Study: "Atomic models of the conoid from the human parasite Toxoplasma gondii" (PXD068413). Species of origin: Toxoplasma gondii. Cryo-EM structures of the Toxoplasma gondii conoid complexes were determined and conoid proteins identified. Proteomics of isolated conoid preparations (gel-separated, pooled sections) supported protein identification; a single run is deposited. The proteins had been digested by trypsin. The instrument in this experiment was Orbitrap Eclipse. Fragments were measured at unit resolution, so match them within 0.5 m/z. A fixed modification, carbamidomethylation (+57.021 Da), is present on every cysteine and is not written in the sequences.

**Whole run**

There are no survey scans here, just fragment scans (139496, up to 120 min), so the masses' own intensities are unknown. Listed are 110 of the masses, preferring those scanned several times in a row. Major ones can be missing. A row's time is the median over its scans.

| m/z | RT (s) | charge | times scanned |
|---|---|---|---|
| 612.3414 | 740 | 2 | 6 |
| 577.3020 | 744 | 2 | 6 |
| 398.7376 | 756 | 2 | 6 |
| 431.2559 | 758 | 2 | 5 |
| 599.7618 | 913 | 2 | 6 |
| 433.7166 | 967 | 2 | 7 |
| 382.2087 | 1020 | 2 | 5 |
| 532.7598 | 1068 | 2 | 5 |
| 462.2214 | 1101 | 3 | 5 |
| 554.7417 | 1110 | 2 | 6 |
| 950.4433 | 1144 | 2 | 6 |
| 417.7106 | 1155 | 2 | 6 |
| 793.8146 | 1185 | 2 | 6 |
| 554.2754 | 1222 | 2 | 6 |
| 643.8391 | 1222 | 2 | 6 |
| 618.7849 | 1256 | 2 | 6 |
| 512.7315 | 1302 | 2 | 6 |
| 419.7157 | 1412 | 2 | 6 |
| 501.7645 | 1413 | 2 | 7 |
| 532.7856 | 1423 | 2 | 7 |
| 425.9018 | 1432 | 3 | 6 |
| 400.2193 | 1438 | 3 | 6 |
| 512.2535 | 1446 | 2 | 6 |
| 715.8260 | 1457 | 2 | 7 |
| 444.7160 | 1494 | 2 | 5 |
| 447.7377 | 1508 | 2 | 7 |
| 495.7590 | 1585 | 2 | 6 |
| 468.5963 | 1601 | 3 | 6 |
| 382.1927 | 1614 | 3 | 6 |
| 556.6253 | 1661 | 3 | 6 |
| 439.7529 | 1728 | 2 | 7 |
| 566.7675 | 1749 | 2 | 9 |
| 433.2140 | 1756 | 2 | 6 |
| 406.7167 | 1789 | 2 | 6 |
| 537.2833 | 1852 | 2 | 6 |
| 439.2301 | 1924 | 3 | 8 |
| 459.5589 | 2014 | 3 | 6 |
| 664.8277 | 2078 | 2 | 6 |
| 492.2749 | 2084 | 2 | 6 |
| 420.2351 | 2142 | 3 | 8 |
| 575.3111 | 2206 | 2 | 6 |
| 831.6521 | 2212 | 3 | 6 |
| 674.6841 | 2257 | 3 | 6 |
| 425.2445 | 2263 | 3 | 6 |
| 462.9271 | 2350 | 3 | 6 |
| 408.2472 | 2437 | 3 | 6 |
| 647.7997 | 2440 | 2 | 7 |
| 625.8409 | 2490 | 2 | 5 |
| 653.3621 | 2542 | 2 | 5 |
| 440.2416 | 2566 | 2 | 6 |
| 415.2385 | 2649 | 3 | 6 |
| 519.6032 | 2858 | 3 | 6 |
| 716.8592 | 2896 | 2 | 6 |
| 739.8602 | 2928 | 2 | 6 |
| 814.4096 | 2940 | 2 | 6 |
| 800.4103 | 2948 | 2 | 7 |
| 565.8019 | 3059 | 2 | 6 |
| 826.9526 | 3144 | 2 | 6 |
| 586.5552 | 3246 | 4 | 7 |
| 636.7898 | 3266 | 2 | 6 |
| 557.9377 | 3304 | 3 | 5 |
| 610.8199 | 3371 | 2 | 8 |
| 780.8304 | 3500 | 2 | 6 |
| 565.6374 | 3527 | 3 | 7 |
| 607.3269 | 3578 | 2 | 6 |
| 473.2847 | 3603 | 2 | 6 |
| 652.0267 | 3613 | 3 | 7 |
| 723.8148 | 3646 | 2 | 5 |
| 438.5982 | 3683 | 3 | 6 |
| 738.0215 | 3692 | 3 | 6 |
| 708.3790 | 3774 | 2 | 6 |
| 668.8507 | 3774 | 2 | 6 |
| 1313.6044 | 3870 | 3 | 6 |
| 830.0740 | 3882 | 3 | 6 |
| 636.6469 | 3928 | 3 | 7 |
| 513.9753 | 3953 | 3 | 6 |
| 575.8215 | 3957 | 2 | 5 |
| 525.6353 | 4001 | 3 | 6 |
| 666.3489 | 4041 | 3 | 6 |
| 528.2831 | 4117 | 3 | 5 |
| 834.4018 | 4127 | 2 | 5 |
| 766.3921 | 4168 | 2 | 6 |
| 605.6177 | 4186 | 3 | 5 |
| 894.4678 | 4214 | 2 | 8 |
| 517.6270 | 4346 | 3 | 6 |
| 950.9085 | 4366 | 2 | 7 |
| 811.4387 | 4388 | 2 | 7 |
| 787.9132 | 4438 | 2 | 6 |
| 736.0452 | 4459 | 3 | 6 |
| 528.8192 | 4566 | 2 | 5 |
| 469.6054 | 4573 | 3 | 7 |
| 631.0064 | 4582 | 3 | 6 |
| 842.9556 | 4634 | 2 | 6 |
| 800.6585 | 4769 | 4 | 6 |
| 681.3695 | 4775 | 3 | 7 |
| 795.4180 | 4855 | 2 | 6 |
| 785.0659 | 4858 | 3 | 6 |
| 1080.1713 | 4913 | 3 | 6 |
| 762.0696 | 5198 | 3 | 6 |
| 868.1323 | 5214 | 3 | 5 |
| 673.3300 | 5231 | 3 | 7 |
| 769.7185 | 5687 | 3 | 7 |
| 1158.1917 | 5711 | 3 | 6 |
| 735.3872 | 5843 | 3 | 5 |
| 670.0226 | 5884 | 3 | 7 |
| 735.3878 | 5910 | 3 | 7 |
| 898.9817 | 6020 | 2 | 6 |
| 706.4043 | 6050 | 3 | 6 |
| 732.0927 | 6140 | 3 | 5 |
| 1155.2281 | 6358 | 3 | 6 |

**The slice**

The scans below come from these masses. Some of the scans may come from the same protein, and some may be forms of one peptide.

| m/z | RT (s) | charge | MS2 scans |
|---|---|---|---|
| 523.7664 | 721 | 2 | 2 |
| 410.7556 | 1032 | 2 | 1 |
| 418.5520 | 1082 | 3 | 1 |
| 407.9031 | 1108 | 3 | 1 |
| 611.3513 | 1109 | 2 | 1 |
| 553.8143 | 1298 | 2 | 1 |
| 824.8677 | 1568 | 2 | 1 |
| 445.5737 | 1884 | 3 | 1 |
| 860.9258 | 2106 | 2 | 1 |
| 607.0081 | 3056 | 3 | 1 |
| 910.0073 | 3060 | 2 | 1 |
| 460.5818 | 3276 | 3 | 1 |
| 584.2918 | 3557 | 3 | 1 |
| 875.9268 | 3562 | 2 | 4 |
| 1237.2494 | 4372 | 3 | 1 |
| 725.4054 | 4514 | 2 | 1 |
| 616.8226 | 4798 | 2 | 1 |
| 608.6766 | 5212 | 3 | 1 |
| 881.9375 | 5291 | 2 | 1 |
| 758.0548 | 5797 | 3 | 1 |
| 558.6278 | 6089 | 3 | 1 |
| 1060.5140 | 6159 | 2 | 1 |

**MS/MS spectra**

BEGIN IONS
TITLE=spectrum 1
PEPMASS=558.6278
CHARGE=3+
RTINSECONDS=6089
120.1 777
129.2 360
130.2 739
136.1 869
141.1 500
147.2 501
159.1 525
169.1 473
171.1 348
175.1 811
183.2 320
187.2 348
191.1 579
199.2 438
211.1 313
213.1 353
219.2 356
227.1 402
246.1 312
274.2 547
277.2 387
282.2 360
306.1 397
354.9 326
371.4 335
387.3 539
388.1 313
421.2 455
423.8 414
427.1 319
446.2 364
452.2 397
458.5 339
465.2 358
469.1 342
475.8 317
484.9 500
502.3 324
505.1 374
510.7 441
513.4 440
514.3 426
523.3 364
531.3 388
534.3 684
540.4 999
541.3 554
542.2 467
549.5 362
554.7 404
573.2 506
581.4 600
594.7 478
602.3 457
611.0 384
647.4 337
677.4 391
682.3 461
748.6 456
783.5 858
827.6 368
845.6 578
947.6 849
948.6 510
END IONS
Proposed peptide: AFSWSSYPTILFVR, 99%
Protein: protein disulfide-isomerase (TGME49_238040, S8GGD3)
Marked peaks:
* 120.1 = immonium F
* 136.1 = immonium Y
* 159.1 = immonium W
* 175.1 = y1
* 191.1 = a2
* 219.2 = b2
* 274.2 = y2
* 306.1 = b3
* 421.2 = y3
* 505.1 = y8++
* 534.3 = y4
* 647.4 = y5
* 748.6 = y6
* 845.6 = y7

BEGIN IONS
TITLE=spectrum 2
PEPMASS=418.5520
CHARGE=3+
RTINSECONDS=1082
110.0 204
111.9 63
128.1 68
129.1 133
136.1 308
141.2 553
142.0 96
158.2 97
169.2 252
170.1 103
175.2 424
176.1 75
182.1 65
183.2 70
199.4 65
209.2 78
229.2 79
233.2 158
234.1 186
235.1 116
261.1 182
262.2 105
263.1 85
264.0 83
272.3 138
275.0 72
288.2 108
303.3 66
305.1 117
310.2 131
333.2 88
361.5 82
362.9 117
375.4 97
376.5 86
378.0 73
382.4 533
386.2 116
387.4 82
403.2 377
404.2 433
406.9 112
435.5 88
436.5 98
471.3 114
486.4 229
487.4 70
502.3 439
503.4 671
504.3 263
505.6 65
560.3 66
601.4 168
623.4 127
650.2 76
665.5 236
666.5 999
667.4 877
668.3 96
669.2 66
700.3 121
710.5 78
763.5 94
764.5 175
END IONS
Proposed peptide: QALACSHTLPR, 90%
Protein: protein disulfide-isomerase (TGME49_238040, S8GGD3)
Marked peaks:
* 110.0 = immonium H
* 158.2 = y1-NH3
* 175.2 = y1
* 182.1 = b2-H2O
* 183.2 = b2-NH3
* 272.3 = y2
* 303.3 = y5-H2O++
* 435.5 = b8++
* 471.3 = y8++
* 486.4 = y4
* 487.4 = y4 isotope
* 623.4 = y5
* 710.5 = y6

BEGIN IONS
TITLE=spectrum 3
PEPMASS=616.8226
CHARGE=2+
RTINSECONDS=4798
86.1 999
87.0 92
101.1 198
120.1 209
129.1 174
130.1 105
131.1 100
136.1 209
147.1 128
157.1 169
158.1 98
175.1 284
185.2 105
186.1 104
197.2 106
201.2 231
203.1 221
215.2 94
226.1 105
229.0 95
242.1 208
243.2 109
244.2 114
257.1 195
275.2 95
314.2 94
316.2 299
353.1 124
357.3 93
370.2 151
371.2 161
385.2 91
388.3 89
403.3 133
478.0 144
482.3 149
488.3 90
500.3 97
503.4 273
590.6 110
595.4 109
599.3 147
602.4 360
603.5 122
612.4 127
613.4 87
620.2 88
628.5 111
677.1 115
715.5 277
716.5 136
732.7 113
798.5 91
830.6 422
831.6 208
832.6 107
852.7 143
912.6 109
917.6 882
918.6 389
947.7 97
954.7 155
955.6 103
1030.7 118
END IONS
Proposed peptide: SDLSDLVDQLK, 99%
Protein: protein disulfide-isomerase (TGME49_238040, S8GGD3)
Marked peaks:
* 86.1 = immonium L/I
* 129.1 = y1-H2O
* 147.1 = y1
* 175.1 = a2
* 185.2 = b2-H2O
* 203.1 = b2
* 316.2 = b3
* 385.2 = b4-H2O
* 388.3 = y3
* 403.3 = b4
* 500.3 = b5-H2O
* 503.4 = y4
* 602.4 = y5
* 603.5 = y5 isotope
* 715.5 = y6
* 716.5 = y6 isotope
* 830.6 = y7
* 831.6 = y7 isotope
* 917.6 = y8
* 918.6 = y8 isotope
* 1030.7 = y9

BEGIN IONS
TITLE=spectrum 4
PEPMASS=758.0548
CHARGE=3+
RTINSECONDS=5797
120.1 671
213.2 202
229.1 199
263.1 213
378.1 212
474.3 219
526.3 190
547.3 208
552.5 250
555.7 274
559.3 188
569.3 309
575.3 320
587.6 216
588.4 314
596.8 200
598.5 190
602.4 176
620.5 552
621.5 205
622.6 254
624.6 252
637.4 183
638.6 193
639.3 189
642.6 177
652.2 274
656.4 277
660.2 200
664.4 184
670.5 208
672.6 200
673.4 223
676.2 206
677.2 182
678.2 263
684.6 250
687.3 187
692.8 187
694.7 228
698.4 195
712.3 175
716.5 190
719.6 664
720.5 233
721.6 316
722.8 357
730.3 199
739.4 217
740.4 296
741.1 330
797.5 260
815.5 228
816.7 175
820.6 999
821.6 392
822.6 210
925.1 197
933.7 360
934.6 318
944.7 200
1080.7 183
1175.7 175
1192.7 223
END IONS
Proposed peptide: ETEKVEVM(ox)DDFLTVFNIVK, 99%
Protein: protein disulfide-isomerase (TGME49_238040, S8GGD3)
Marked peaks:
* 120.1 = immonium F
* 213.2 = b2-H2O
* 569.3 = b5-H2O
* 596.8 = b10++
* 598.5 = y10++
* 602.4 = y5-H2O
* 620.5 = y5
* 621.5 = y5 isotope
* 638.6 = y16+++
* 670.5 = b11++
* 698.4 = b6-H2O
* 716.5 = b6
* 719.6 = y6
* 720.5 = y6 isotope
* 797.5 = b7-H2O
* 815.5 = b7
* 820.6 = y7
* 821.6 = y7 isotope
* 933.7 = y8
* 1080.7 = y9
* 1192.7 = b10

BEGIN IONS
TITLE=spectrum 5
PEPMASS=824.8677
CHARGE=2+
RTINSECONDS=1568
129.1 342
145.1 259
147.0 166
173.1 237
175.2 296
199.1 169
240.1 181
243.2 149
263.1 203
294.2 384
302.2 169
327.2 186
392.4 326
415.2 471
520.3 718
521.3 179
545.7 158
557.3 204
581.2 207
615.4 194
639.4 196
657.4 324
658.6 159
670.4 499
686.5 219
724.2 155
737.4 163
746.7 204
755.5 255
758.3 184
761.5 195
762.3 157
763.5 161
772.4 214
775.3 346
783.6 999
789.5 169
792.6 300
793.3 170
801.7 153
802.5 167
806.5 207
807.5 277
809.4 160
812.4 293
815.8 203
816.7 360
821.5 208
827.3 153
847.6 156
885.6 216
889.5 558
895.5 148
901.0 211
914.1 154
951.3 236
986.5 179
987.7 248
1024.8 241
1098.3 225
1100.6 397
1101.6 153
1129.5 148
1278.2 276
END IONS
Proposed peptide: M(ox)DGTQNTIDHPEFK, 99%
Protein: protein disulfide-isomerase (TGME49_238040, S8GGD3)
Marked peaks:
* 129.1 = y1-H2O
* 147.0 = y1
* 263.1 = b2
* 294.2 = y2
* 302.2 = b3-H2O
* 520.3 = y4
* 639.4 = y5-H2O
* 657.4 = y5
* 772.4 = y6
* 815.8 = precursor-H2O++
* 885.6 = y7
* 986.5 = y8
* 1100.6 = y9
* 1101.6 = y9 isotope
* 1129.5 = b10

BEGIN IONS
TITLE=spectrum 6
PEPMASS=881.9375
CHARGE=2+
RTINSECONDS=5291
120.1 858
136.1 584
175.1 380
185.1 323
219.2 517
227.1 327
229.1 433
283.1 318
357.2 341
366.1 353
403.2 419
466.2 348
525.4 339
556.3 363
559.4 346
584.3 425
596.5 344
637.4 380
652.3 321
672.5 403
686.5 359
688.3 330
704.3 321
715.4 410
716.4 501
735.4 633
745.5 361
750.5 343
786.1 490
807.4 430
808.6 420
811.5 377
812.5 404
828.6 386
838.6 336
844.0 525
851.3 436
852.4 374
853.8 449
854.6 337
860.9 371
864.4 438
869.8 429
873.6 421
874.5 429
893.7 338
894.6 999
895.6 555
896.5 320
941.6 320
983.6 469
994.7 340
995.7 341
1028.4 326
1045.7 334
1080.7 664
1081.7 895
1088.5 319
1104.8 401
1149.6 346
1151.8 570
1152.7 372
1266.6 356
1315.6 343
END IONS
Proposed peptide: FVSDYASVSGLFDVTR, 99%
Protein: protein disulfide-isomerase (TGME49_238040, S8GGD3)
Marked peaks:
* 136.1 = immonium Y
* 637.4 = y5
* 750.5 = y6
* 807.4 = y7
* 894.6 = y8
* 895.6 = y8 isotope
* 1080.7 = y10
* 1151.8 = y11
* 1152.7 = y11 isotope

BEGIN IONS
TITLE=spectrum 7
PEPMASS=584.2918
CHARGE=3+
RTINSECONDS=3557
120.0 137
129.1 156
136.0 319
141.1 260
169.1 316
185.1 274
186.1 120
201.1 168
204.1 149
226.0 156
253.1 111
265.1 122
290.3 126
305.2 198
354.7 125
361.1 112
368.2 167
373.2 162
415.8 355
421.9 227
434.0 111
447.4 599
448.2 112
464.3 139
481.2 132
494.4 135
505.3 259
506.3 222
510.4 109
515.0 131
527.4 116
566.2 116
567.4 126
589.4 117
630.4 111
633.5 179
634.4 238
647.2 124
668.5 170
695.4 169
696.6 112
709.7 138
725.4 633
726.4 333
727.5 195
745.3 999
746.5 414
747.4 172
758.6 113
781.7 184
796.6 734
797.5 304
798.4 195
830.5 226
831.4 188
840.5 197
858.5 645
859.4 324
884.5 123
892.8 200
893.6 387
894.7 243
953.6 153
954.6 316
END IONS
Proposed peptide: YTLHDDIPAGYSLTGK, 99%
Protein: protein disulfide-isomerase (TGME49_238040, S8GGD3)
Marked peaks:
* 129.1 = y1-H2O
* 136.0 = immonium Y
* 204.1 = y2
* 265.1 = b2
* 305.2 = y3
* 373.2 = b6++
* 447.4 = y9++
* 505.3 = y5
* 630.4 = b5
* 668.5 = y6
* 725.4 = y7
* 726.4 = y7 isotope
* 745.3 = b6
* 746.5 = b6 isotope
* 796.6 = y8
* 797.5 = y8 isotope
* 830.5 = a7
* 858.5 = b7
* 859.4 = b7 isotope
* 893.6 = y9
* 894.7 = y9 isotope

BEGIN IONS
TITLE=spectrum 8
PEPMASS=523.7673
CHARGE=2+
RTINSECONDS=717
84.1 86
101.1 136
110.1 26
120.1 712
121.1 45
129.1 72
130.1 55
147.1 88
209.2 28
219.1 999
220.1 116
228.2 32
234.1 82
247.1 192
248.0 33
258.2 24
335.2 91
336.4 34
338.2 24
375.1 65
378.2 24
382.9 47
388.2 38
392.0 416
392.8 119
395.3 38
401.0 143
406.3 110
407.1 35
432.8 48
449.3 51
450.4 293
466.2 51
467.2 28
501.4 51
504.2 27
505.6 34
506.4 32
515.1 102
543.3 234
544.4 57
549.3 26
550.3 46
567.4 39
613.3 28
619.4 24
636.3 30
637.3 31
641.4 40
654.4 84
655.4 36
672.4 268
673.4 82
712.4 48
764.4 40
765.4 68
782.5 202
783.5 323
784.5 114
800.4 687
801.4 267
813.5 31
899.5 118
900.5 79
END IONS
Proposed peptide: FVQEHATSK, 99%
Protein: protein disulfide-isomerase (TGME49_238040, S8GGD3)
Marked peaks:
* 110.1 = immonium H
* 129.1 = y1-H2O
* 147.1 = y1
* 219.1 = a2
* 234.1 = y2
* 247.1 = b2
* 335.2 = y3
* 375.1 = b3
* 388.2 = y4-H2O
* 392.0 = y7-H2O++
* 401.0 = y7++
* 406.3 = y4
* 407.1 = y4 isotope
* 450.4 = y8++
* 504.2 = b4
* 515.1 = precursor-H2O++
* 543.3 = y5
* 544.4 = y5 isotope
* 613.3 = a5
* 641.4 = b5
* 654.4 = y6-H2O
* 672.4 = y6
* 673.4 = y6 isotope
* 712.4 = b6
* 800.4 = y7
* 801.4 = y7 isotope
* 813.5 = b7
* 899.5 = y8
* 900.5 = b8

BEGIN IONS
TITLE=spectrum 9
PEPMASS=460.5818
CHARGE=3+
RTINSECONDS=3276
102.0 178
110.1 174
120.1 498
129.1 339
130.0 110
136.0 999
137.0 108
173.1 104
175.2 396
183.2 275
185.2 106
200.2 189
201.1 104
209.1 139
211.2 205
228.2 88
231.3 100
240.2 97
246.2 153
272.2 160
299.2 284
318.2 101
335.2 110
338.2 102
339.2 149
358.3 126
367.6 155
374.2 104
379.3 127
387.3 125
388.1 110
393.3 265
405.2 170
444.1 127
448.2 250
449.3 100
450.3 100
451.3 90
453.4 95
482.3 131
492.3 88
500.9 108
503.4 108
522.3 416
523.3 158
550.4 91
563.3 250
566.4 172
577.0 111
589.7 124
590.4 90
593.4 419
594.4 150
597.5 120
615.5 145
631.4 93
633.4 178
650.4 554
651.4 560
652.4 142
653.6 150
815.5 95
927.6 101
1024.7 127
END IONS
Proposed peptide: NLKPLYEEFAR, 99%
Protein: protein disulfide-isomerase (TGME49_238040, S8GGD3)
Marked peaks:
* 120.1 = immonium F
* 136.0 = immonium Y
* 175.2 = y1
* 200.2 = a2
* 228.2 = b2
* 246.2 = y2
* 393.3 = y3
* 453.4 = b4
* 522.3 = y4
* 523.3 = y4 isotope
* 566.4 = b5
* 577.0 = y9++
* 633.4 = y10++ or y5-H2O
* 651.4 = y5
* 652.4 = y5 isotope
* 927.6 = y7
* 1024.7 = y8

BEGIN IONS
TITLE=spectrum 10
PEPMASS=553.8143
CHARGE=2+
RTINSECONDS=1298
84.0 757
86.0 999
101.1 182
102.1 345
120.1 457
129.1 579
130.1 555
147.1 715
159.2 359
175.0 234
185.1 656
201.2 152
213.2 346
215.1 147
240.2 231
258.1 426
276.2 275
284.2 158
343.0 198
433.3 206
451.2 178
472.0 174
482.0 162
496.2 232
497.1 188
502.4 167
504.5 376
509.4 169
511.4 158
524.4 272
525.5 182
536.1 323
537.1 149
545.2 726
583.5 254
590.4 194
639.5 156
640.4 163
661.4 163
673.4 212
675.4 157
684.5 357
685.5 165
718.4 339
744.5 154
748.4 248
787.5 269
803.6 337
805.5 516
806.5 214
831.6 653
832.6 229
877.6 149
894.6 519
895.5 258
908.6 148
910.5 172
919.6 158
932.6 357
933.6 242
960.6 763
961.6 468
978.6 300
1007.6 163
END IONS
Proposed peptide: VIVRDTFEK, 99%
Protein: protein disulfide-isomerase (TGME49_238040, S8GGD3)
Marked peaks:
* 86.0 = immonium L/I
* 120.1 = immonium F
* 129.1 = y1-H2O
* 147.1 = y1
* 185.1 = a2
* 213.2 = b2
* 276.2 = y2
* 504.5 = y8++
* 524.4 = y4
* 545.2 = precursor-H2O++
* 583.5 = b5
* 639.5 = y5
* 684.5 = b6
* 685.5 = b6 isotope
* 831.6 = b7
* 832.6 = b7 isotope
* 877.6 = y7-NH3
* 894.6 = y7
* 895.5 = y7 isotope
* 960.6 = b8
* 961.6 = b8 isotope
* 1007.6 = y8

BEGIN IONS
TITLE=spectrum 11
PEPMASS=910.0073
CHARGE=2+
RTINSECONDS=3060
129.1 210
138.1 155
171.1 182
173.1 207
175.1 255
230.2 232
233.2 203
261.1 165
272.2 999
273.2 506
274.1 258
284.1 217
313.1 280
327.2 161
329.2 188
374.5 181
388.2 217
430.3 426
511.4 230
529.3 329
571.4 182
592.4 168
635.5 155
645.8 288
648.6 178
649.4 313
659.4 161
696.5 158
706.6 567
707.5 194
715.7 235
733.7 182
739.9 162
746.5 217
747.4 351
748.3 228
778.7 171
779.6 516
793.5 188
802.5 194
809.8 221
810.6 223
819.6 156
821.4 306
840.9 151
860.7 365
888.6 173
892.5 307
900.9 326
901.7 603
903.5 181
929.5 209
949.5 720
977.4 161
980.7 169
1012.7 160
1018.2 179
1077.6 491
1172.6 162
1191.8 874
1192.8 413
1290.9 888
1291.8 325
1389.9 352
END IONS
Proposed peptide: VTTQVVNKQDGTFLLR, 99%
Protein: protein disulfide-isomerase (TGME49_238040, S8GGD3)
Marked peaks:
* 173.1 = a2
* 175.1 = y1
* 284.1 = b3-H2O
* 430.3 = b4
* 511.4 = b5-H2O
* 529.3 = b5
* 649.4 = y5
* 706.6 = y6
* 707.5 = y6 isotope
* 821.4 = y7
* 860.7 = y15++
* 900.9 = precursor-H2O++
* 949.5 = y8
* 980.7 = b9-H2O
* 1077.6 = y9
* 1191.8 = y10
* 1192.8 = y10 isotope
* 1290.9 = y11
* 1291.8 = y11 isotope
* 1389.9 = y12

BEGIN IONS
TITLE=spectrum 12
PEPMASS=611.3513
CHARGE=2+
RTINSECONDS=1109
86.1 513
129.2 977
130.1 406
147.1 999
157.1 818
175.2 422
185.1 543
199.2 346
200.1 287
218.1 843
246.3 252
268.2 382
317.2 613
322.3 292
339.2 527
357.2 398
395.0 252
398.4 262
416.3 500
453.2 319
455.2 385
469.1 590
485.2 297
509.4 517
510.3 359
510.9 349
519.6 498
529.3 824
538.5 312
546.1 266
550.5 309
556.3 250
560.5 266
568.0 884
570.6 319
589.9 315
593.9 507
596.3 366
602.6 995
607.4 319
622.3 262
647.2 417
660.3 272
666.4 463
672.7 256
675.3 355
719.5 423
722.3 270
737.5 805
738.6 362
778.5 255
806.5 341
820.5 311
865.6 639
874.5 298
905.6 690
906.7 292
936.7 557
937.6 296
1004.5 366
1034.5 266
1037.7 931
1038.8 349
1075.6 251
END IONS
Proposed peptide: SPTAQAHLVVAK, 99%
Protein: protein disulfide-isomerase (TGME49_238040, S8GGD3)
Marked peaks:
* 86.1 = immonium L/I
* 129.2 = y1-H2O
* 147.1 = y1
* 157.1 = a2
* 185.1 = b2
* 218.1 = y2
* 268.2 = b3-H2O
* 317.2 = y3
* 339.2 = b4-H2O
* 357.2 = b4
* 398.4 = y4-H2O
* 416.3 = y4
* 469.1 = y9++
* 485.2 = b5
* 519.6 = y10++
* 529.3 = y5
* 556.3 = b6
* 568.0 = y11++
* 602.6 = precursor-H2O++
* 666.4 = y6
* 737.5 = y7
* 738.6 = y7 isotope
* 778.5 = a8
* 806.5 = b8
* 865.6 = y8
* 905.6 = b9
* 906.7 = b9 isotope
* 936.7 = y9
* 937.6 = y9 isotope
* 1004.5 = b10
* 1037.7 = y10
* 1038.8 = y10 isotope
* 1075.6 = b11

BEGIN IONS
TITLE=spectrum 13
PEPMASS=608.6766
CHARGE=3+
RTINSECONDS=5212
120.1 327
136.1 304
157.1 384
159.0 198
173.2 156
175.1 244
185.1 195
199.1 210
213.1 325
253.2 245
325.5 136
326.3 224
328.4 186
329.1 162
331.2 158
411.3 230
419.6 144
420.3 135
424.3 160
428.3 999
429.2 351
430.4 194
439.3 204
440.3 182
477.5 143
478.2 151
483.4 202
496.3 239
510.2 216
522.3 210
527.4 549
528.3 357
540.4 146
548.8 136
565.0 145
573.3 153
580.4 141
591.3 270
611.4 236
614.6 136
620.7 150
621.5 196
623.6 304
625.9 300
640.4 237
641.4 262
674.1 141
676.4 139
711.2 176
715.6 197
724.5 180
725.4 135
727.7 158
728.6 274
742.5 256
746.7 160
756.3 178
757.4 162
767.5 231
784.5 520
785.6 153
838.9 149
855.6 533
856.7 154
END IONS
Proposed peptide: SDPDLLTVQAGSLVPLAK, 99%
Protein: protein disulfide-isomerase (TGME49_238040, S8GGD3)
Marked peaks:
* 175.1 = a2
* 185.1 = b2-H2O
* 428.3 = y4 or y9++
* 527.4 = y5
* 640.4 = y6 or b13-H2O++
* 641.4 = b6
* 727.7 = y7
* 742.5 = b7
* 767.5 = y8-NH3
* 784.5 = y8
* 785.6 = y8 isotope
* 855.6 = y9
* 856.7 = y9 isotope

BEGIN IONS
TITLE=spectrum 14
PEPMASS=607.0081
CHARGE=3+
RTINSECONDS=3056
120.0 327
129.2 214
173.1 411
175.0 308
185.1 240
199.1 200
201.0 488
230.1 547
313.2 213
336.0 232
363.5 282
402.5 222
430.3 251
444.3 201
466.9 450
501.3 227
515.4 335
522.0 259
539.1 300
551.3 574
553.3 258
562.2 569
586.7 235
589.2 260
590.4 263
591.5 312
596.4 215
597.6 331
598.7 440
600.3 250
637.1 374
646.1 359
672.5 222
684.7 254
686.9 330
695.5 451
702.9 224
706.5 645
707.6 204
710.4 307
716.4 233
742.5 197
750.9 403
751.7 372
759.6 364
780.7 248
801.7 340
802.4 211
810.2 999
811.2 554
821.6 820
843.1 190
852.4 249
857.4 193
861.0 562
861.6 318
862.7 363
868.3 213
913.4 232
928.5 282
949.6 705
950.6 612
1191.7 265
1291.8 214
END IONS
Same neutral mass as scan 11, at another charge and at about the same time. Recurring here: that scan's b4, y1, y6, y7, y8, y10 and y15++.
Proposed peptide: VTTQVVNKQDGTFLLR, 99%
Protein: protein disulfide-isomerase (TGME49_238040, S8GGD3)
Marked peaks:
* 120.0 = immonium F
* 173.1 = a2
* 175.0 = y1
* 201.0 = b2
* 430.3 = b4
* 596.4 = y10++
* 646.1 = y11++
* 695.5 = y12++
* 706.5 = y6
* 707.6 = y6 isotope
* 742.5 = b7
* 759.6 = y13++
* 810.2 = y14++
* 821.6 = y7
* 861.0 = y15++
* 949.6 = y8
* 1191.7 = y10

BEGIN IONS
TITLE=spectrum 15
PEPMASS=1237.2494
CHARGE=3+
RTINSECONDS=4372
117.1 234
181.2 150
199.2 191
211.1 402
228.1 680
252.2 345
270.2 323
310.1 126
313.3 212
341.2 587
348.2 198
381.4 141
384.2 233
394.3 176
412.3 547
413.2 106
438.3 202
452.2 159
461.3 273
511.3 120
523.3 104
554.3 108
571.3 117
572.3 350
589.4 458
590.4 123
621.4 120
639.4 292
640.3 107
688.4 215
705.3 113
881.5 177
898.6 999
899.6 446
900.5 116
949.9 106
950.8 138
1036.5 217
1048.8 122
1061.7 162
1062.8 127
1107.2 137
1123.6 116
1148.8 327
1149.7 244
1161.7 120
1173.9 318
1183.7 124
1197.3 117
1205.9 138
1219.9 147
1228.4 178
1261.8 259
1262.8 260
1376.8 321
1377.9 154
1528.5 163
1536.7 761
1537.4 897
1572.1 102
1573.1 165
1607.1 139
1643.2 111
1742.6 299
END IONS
Proposed peptide: VQPTAAAPSCACESEDSESKEVDISYPLVQLNSK, 90%
Protein: protein disulfide-isomerase (TGME49_238040, S8GGD3)
Marked peaks:
* 211.1 = b2-NH3
* 228.1 = b2
* 348.2 = y3
* 412.3 = b9++
* 461.3 = y4
* 571.3 = y5-H2O
* 572.3 = y5-NH3
* 589.4 = y5
* 590.4 = y5 isotope
* 621.4 = b7-H2O
* 639.4 = b7
* 640.3 = b7 isotope
* 688.4 = y6
* 881.5 = b17++ or y8-NH3
* 898.6 = y8
* 899.6 = y8 isotope
* 1036.5 = b11-H2O
* 1061.7 = y9
* 1062.8 = y9 isotope
* 1148.8 = y10
* 1149.7 = y10 isotope
* 1161.7 = y32+++
* 1261.8 = y11
* 1262.8 = y11 isotope
* 1376.8 = y12
* 1377.9 = y12 isotope
* 1536.7 = y27++
* 1572.1 = y28++
* 1607.1 = y29++
* 1643.2 = y30++

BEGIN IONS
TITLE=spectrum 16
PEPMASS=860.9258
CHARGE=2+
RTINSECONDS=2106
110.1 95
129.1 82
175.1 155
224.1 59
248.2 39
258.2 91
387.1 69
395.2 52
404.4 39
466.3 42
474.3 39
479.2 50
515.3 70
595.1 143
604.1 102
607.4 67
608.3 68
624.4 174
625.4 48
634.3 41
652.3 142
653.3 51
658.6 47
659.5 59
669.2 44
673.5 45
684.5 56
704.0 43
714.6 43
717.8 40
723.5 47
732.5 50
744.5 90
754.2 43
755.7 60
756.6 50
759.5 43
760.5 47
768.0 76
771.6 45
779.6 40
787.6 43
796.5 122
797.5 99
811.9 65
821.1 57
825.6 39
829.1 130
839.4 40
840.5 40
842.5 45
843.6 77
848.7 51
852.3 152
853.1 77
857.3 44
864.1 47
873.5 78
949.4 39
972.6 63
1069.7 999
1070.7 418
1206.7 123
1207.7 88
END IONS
Proposed peptide: WAEQHPVEAQAIADR, 99%
Protein: protein disulfide-isomerase (TGME49_238040, S8GGD3)
Marked peaks:
* 110.1 = immonium H
* 175.1 = y1
* 258.2 = b2
* 387.1 = b3
* 474.3 = y4
* 515.3 = b4
* 595.1 = y11-H2O++
* 604.1 = y11++
* 624.4 = a5
* 634.3 = b5-H2O
* 652.3 = b5
* 653.3 = b5 isotope
* 673.5 = y6
* 744.5 = y7
* 768.0 = y14++
* 873.5 = y8
* 972.6 = y9
* 1069.7 = y10
* 1070.7 = y10 isotope
* 1206.7 = y11
* 1207.7 = y11 isotope

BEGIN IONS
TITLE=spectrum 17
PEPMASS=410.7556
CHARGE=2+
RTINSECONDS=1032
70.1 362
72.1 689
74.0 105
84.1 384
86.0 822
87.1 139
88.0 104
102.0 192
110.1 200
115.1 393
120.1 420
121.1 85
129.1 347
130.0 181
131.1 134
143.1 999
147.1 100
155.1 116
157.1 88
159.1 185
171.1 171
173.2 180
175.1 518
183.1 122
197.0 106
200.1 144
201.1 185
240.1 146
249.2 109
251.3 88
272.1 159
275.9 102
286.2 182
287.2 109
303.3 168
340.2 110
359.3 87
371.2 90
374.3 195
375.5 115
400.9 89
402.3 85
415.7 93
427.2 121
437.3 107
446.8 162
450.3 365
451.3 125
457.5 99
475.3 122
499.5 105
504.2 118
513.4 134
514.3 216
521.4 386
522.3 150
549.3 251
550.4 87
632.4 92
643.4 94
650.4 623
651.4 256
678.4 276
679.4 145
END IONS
Proposed peptide: ASVLFKR, 70%
Protein: protein disulfide-isomerase (TGME49_238040, S8GGD3), if the peptide is right
Marked peaks:
* 72.1 = immonium V
* 86.0 = immonium L/I
* 120.1 = immonium F
* 157.1 = y1-H2O
* 159.1 = b2
* 175.1 = y1
* 240.1 = b3-H2O
* 303.3 = y2
* 371.2 = b4
* 450.3 = y3
* 451.3 = y3 isotope

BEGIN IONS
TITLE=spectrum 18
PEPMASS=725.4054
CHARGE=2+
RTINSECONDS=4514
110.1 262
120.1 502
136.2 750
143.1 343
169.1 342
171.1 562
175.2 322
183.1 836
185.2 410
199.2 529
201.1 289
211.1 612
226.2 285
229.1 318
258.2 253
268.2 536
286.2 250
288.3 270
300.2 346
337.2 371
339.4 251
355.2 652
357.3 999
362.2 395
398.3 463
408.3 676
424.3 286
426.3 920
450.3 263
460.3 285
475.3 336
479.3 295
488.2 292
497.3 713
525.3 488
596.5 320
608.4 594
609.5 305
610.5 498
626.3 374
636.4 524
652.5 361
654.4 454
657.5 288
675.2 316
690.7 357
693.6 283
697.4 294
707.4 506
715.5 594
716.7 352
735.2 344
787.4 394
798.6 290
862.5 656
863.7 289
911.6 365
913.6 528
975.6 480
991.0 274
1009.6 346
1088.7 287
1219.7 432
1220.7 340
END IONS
Proposed peptide: TPYLLM(ox)TGSLPLK, 99%
Protein: protein disulfide-isomerase (TGME49_238040, S8GGD3)
Marked peaks:
* 136.2 = immonium Y
* 199.2 = b2
* 339.4 = y3-H2O
* 357.3 = y3
* 362.2 = b3
* 475.3 = b4
* 479.3 = y9-H2O++
* 488.2 = y9++
* 675.2 = y12++
* 697.4 = y7-H2O
* 715.5 = y7
* 862.5 = y8
* 863.7 = y8 isotope
* 975.6 = y9
* 1088.7 = y10

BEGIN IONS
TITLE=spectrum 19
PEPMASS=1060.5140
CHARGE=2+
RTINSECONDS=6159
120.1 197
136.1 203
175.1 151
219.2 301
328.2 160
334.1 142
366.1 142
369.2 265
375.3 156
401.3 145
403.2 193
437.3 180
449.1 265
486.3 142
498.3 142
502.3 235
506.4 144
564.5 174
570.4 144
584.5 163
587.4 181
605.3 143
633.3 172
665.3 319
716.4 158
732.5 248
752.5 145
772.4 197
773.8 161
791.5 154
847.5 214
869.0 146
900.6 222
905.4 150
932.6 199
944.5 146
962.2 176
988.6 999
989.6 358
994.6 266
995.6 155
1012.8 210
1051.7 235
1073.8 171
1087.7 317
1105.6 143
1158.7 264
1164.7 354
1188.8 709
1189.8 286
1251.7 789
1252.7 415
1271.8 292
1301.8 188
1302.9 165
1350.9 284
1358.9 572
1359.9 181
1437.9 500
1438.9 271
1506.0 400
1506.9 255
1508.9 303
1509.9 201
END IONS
Against scan 6, the neutral mass is about 357.15 Da heavier. Shifted by that mass: scan 6's y5 to 994.6 (y8 here), y7 to 1164.7 (y10 here), y8 to 1251.7 (y11 here), y10 to 1437.9 (y13 here), y11 to 1508.9 (y14 here).
Proposed peptide: FVSDYASVSGLFDVTRDEL, 99%
Protein: protein disulfide-isomerase (TGME49_238040, S8GGD3)
Marked peaks:
* 136.1 = immonium Y
* 219.2 = a2
* 633.3 = y5
* 665.3 = b6-H2O
* 732.5 = y6
* 752.5 = b7-H2O
* 847.5 = y7
* 994.6 = y8
* 995.6 = y8 isotope
* 1051.7 = precursor-H2O++
* 1164.7 = y10
* 1251.7 = y11
* 1252.7 = y11 isotope
* 1350.9 = y12
* 1437.9 = y13
* 1438.9 = y13 isotope
* 1508.9 = y14
* 1509.9 = y14 isotope

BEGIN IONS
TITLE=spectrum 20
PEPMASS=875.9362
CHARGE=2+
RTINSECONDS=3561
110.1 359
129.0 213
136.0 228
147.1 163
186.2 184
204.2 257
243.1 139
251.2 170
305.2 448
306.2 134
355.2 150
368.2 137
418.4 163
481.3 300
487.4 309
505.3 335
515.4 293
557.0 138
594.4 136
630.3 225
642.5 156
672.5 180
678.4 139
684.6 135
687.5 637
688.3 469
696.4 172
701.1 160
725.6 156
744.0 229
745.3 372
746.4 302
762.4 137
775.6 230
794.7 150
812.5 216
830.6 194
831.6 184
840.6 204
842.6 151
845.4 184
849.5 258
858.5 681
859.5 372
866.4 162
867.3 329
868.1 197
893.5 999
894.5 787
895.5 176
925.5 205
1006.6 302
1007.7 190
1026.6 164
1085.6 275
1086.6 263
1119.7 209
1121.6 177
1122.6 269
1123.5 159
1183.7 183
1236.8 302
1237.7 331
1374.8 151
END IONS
The same neutral mass as scan 7, at another charge and at about the same time. Shared peaks include that scan's b5, b6, b7, y2, y3, y5 and y9.
Proposed peptide: YTLHDDIPAGYSLTGK, 99%
Protein: protein disulfide-isomerase (TGME49_238040, S8GGD3)
Marked peaks:
* 110.1 = immonium H
* 147.1 = y1
* 186.2 = y2-H2O
* 204.2 = y2
* 305.2 = y3
* 418.4 = y4
* 487.4 = a4 or y5-H2O
* 505.3 = y5
* 515.4 = b4
* 630.3 = b5
* 687.5 = y13++
* 744.0 = y14++
* 745.3 = b6
* 794.7 = y15++
* 840.6 = b7-H2O
* 858.5 = b7
* 859.5 = b7 isotope
* 867.3 = precursor-H2O++
* 893.5 = y9
* 1006.6 = y10
* 1007.7 = y10 isotope
* 1026.6 = b9
* 1121.6 = y11
* 1236.8 = y12

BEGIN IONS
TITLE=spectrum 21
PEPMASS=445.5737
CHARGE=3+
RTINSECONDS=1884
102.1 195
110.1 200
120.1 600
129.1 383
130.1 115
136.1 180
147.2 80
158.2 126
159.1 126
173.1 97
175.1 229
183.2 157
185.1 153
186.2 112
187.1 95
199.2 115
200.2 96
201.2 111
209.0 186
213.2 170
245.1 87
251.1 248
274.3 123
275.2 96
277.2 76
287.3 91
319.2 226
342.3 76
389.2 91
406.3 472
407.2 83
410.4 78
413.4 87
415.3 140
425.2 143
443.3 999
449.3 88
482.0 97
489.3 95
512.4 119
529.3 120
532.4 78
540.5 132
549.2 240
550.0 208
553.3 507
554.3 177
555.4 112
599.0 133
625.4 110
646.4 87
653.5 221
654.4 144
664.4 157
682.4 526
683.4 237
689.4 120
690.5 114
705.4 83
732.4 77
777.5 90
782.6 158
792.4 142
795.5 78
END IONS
Proposed peptide: KGTGVPIEFSGSR, 99%
Protein: protein disulfide-isomerase (TGME49_238040, S8GGD3)
Marked peaks:
* 120.1 = immonium F
* 158.2 = a2 or y1-NH3
* 175.1 = y1
* 245.1 = y2-NH3
* 277.2 = y5++
* 319.2 = y3
* 389.2 = y4-NH3 or y7-H2O++
* 406.3 = y4
* 407.2 = y4 isotope
* 415.3 = a5
* 443.3 = b5
* 553.3 = y5
* 554.3 = y5 isotope
* 653.5 = b7
* 682.4 = y6
* 683.4 = y6 isotope
* 782.6 = b8
* 795.5 = y7

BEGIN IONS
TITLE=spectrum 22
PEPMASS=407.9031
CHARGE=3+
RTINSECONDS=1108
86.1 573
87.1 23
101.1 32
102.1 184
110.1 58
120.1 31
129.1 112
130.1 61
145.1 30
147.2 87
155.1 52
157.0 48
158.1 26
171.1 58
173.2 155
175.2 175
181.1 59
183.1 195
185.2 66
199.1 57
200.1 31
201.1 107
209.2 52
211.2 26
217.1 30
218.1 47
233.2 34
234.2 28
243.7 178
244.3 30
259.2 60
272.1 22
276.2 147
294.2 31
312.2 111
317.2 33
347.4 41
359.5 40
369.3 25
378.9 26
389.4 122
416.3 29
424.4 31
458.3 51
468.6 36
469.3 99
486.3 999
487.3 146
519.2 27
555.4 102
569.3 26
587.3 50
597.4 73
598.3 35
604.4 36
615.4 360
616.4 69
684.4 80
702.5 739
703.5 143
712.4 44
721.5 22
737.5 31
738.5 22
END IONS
The same neutral mass as scan 12, at another charge and at about the same time. Shared peaks include scan 12's b2, y1, y2, y3, y4 and y7.
Proposed peptide: SPTAQAHLVVAK, 99%
Protein: protein disulfide-isomerase (TGME49_238040, S8GGD3)
Marked peaks:
* 86.1 = immonium L/I
* 110.1 = immonium H
* 129.1 = y1-H2O
* 147.2 = y1
* 185.2 = b2
* 201.1 = y2-NH3
* 218.1 = y2
* 317.2 = y3
* 369.3 = y7++
* 416.3 = y4
* 737.5 = y7

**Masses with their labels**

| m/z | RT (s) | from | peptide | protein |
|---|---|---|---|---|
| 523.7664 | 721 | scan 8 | FVQEHATSK | protein disulfide-isomerase (S8GGD3) |
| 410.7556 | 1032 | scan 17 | ASVLFKR (uncertain) | protein disulfide-isomerase (S8GGD3), if the peptide is right |
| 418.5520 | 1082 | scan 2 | QALACSHTLPR | protein disulfide-isomerase (S8GGD3) |
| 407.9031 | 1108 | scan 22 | SPTAQAHLVVAK | protein disulfide-isomerase (S8GGD3) |
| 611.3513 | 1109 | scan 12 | SPTAQAHLVVAK | protein disulfide-isomerase (S8GGD3) |
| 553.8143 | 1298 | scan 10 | VIVRDTFEK | protein disulfide-isomerase (S8GGD3) |
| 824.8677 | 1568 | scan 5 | M(ox)DGTQNTIDHPEFK | protein disulfide-isomerase (S8GGD3) |
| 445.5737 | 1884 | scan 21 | KGTGVPIEFSGSR | protein disulfide-isomerase (S8GGD3) |
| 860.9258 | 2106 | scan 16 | WAEQHPVEAQAIADR | protein disulfide-isomerase (S8GGD3) |
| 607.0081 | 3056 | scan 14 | VTTQVVNKQDGTFLLR | protein disulfide-isomerase (S8GGD3) |
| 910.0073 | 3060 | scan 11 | VTTQVVNKQDGTFLLR | protein disulfide-isomerase (S8GGD3) |
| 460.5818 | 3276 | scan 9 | NLKPLYEEFAR | protein disulfide-isomerase (S8GGD3) |
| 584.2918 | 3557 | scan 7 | YTLHDDIPAGYSLTGK | protein disulfide-isomerase (S8GGD3) |
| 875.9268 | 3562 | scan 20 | YTLHDDIPAGYSLTGK | protein disulfide-isomerase (S8GGD3) |
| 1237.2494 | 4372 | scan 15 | VQPTAAAPSCACESEDSESKEVDISYPLVQLNSK | protein disulfide-isomerase (S8GGD3) |
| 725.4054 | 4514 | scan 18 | TPYLLM(ox)TGSLPLK | protein disulfide-isomerase (S8GGD3) |
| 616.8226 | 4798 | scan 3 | SDLSDLVDQLK | protein disulfide-isomerase (S8GGD3) |
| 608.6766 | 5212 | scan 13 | SDPDLLTVQAGSLVPLAK | protein disulfide-isomerase (S8GGD3) |
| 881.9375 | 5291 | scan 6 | FVSDYASVSGLFDVTR | protein disulfide-isomerase (S8GGD3) |
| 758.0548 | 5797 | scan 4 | ETEKVEVM(ox)DDFLTVFNIVK | protein disulfide-isomerase (S8GGD3) |
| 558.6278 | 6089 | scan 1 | AFSWSSYPTILFVR | protein disulfide-isomerase (S8GGD3) |
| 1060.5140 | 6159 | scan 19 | FVSDYASVSGLFDVTRDEL | protein disulfide-isomerase (S8GGD3) |

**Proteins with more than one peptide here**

- Scans 1, 2, 3, 4, 5, 6, 7, 8, 9, 10, 11, 12, 13, 14, 15, 16, 18, 19, 20, 21 and 22: 18 peptides of protein disulfide-isomerase (TGME49_238040, S8GGD3). These scans cover residues 133-164, 204-214, 340-357, 437-449, 473-498, 540-573, 654-672, 739-749, 777-790, 886-897, 943-951, 979-987, 1315-1328, 1340-1352 and 1360-1378 of its 1378 residues. Scan 17 may belong here too.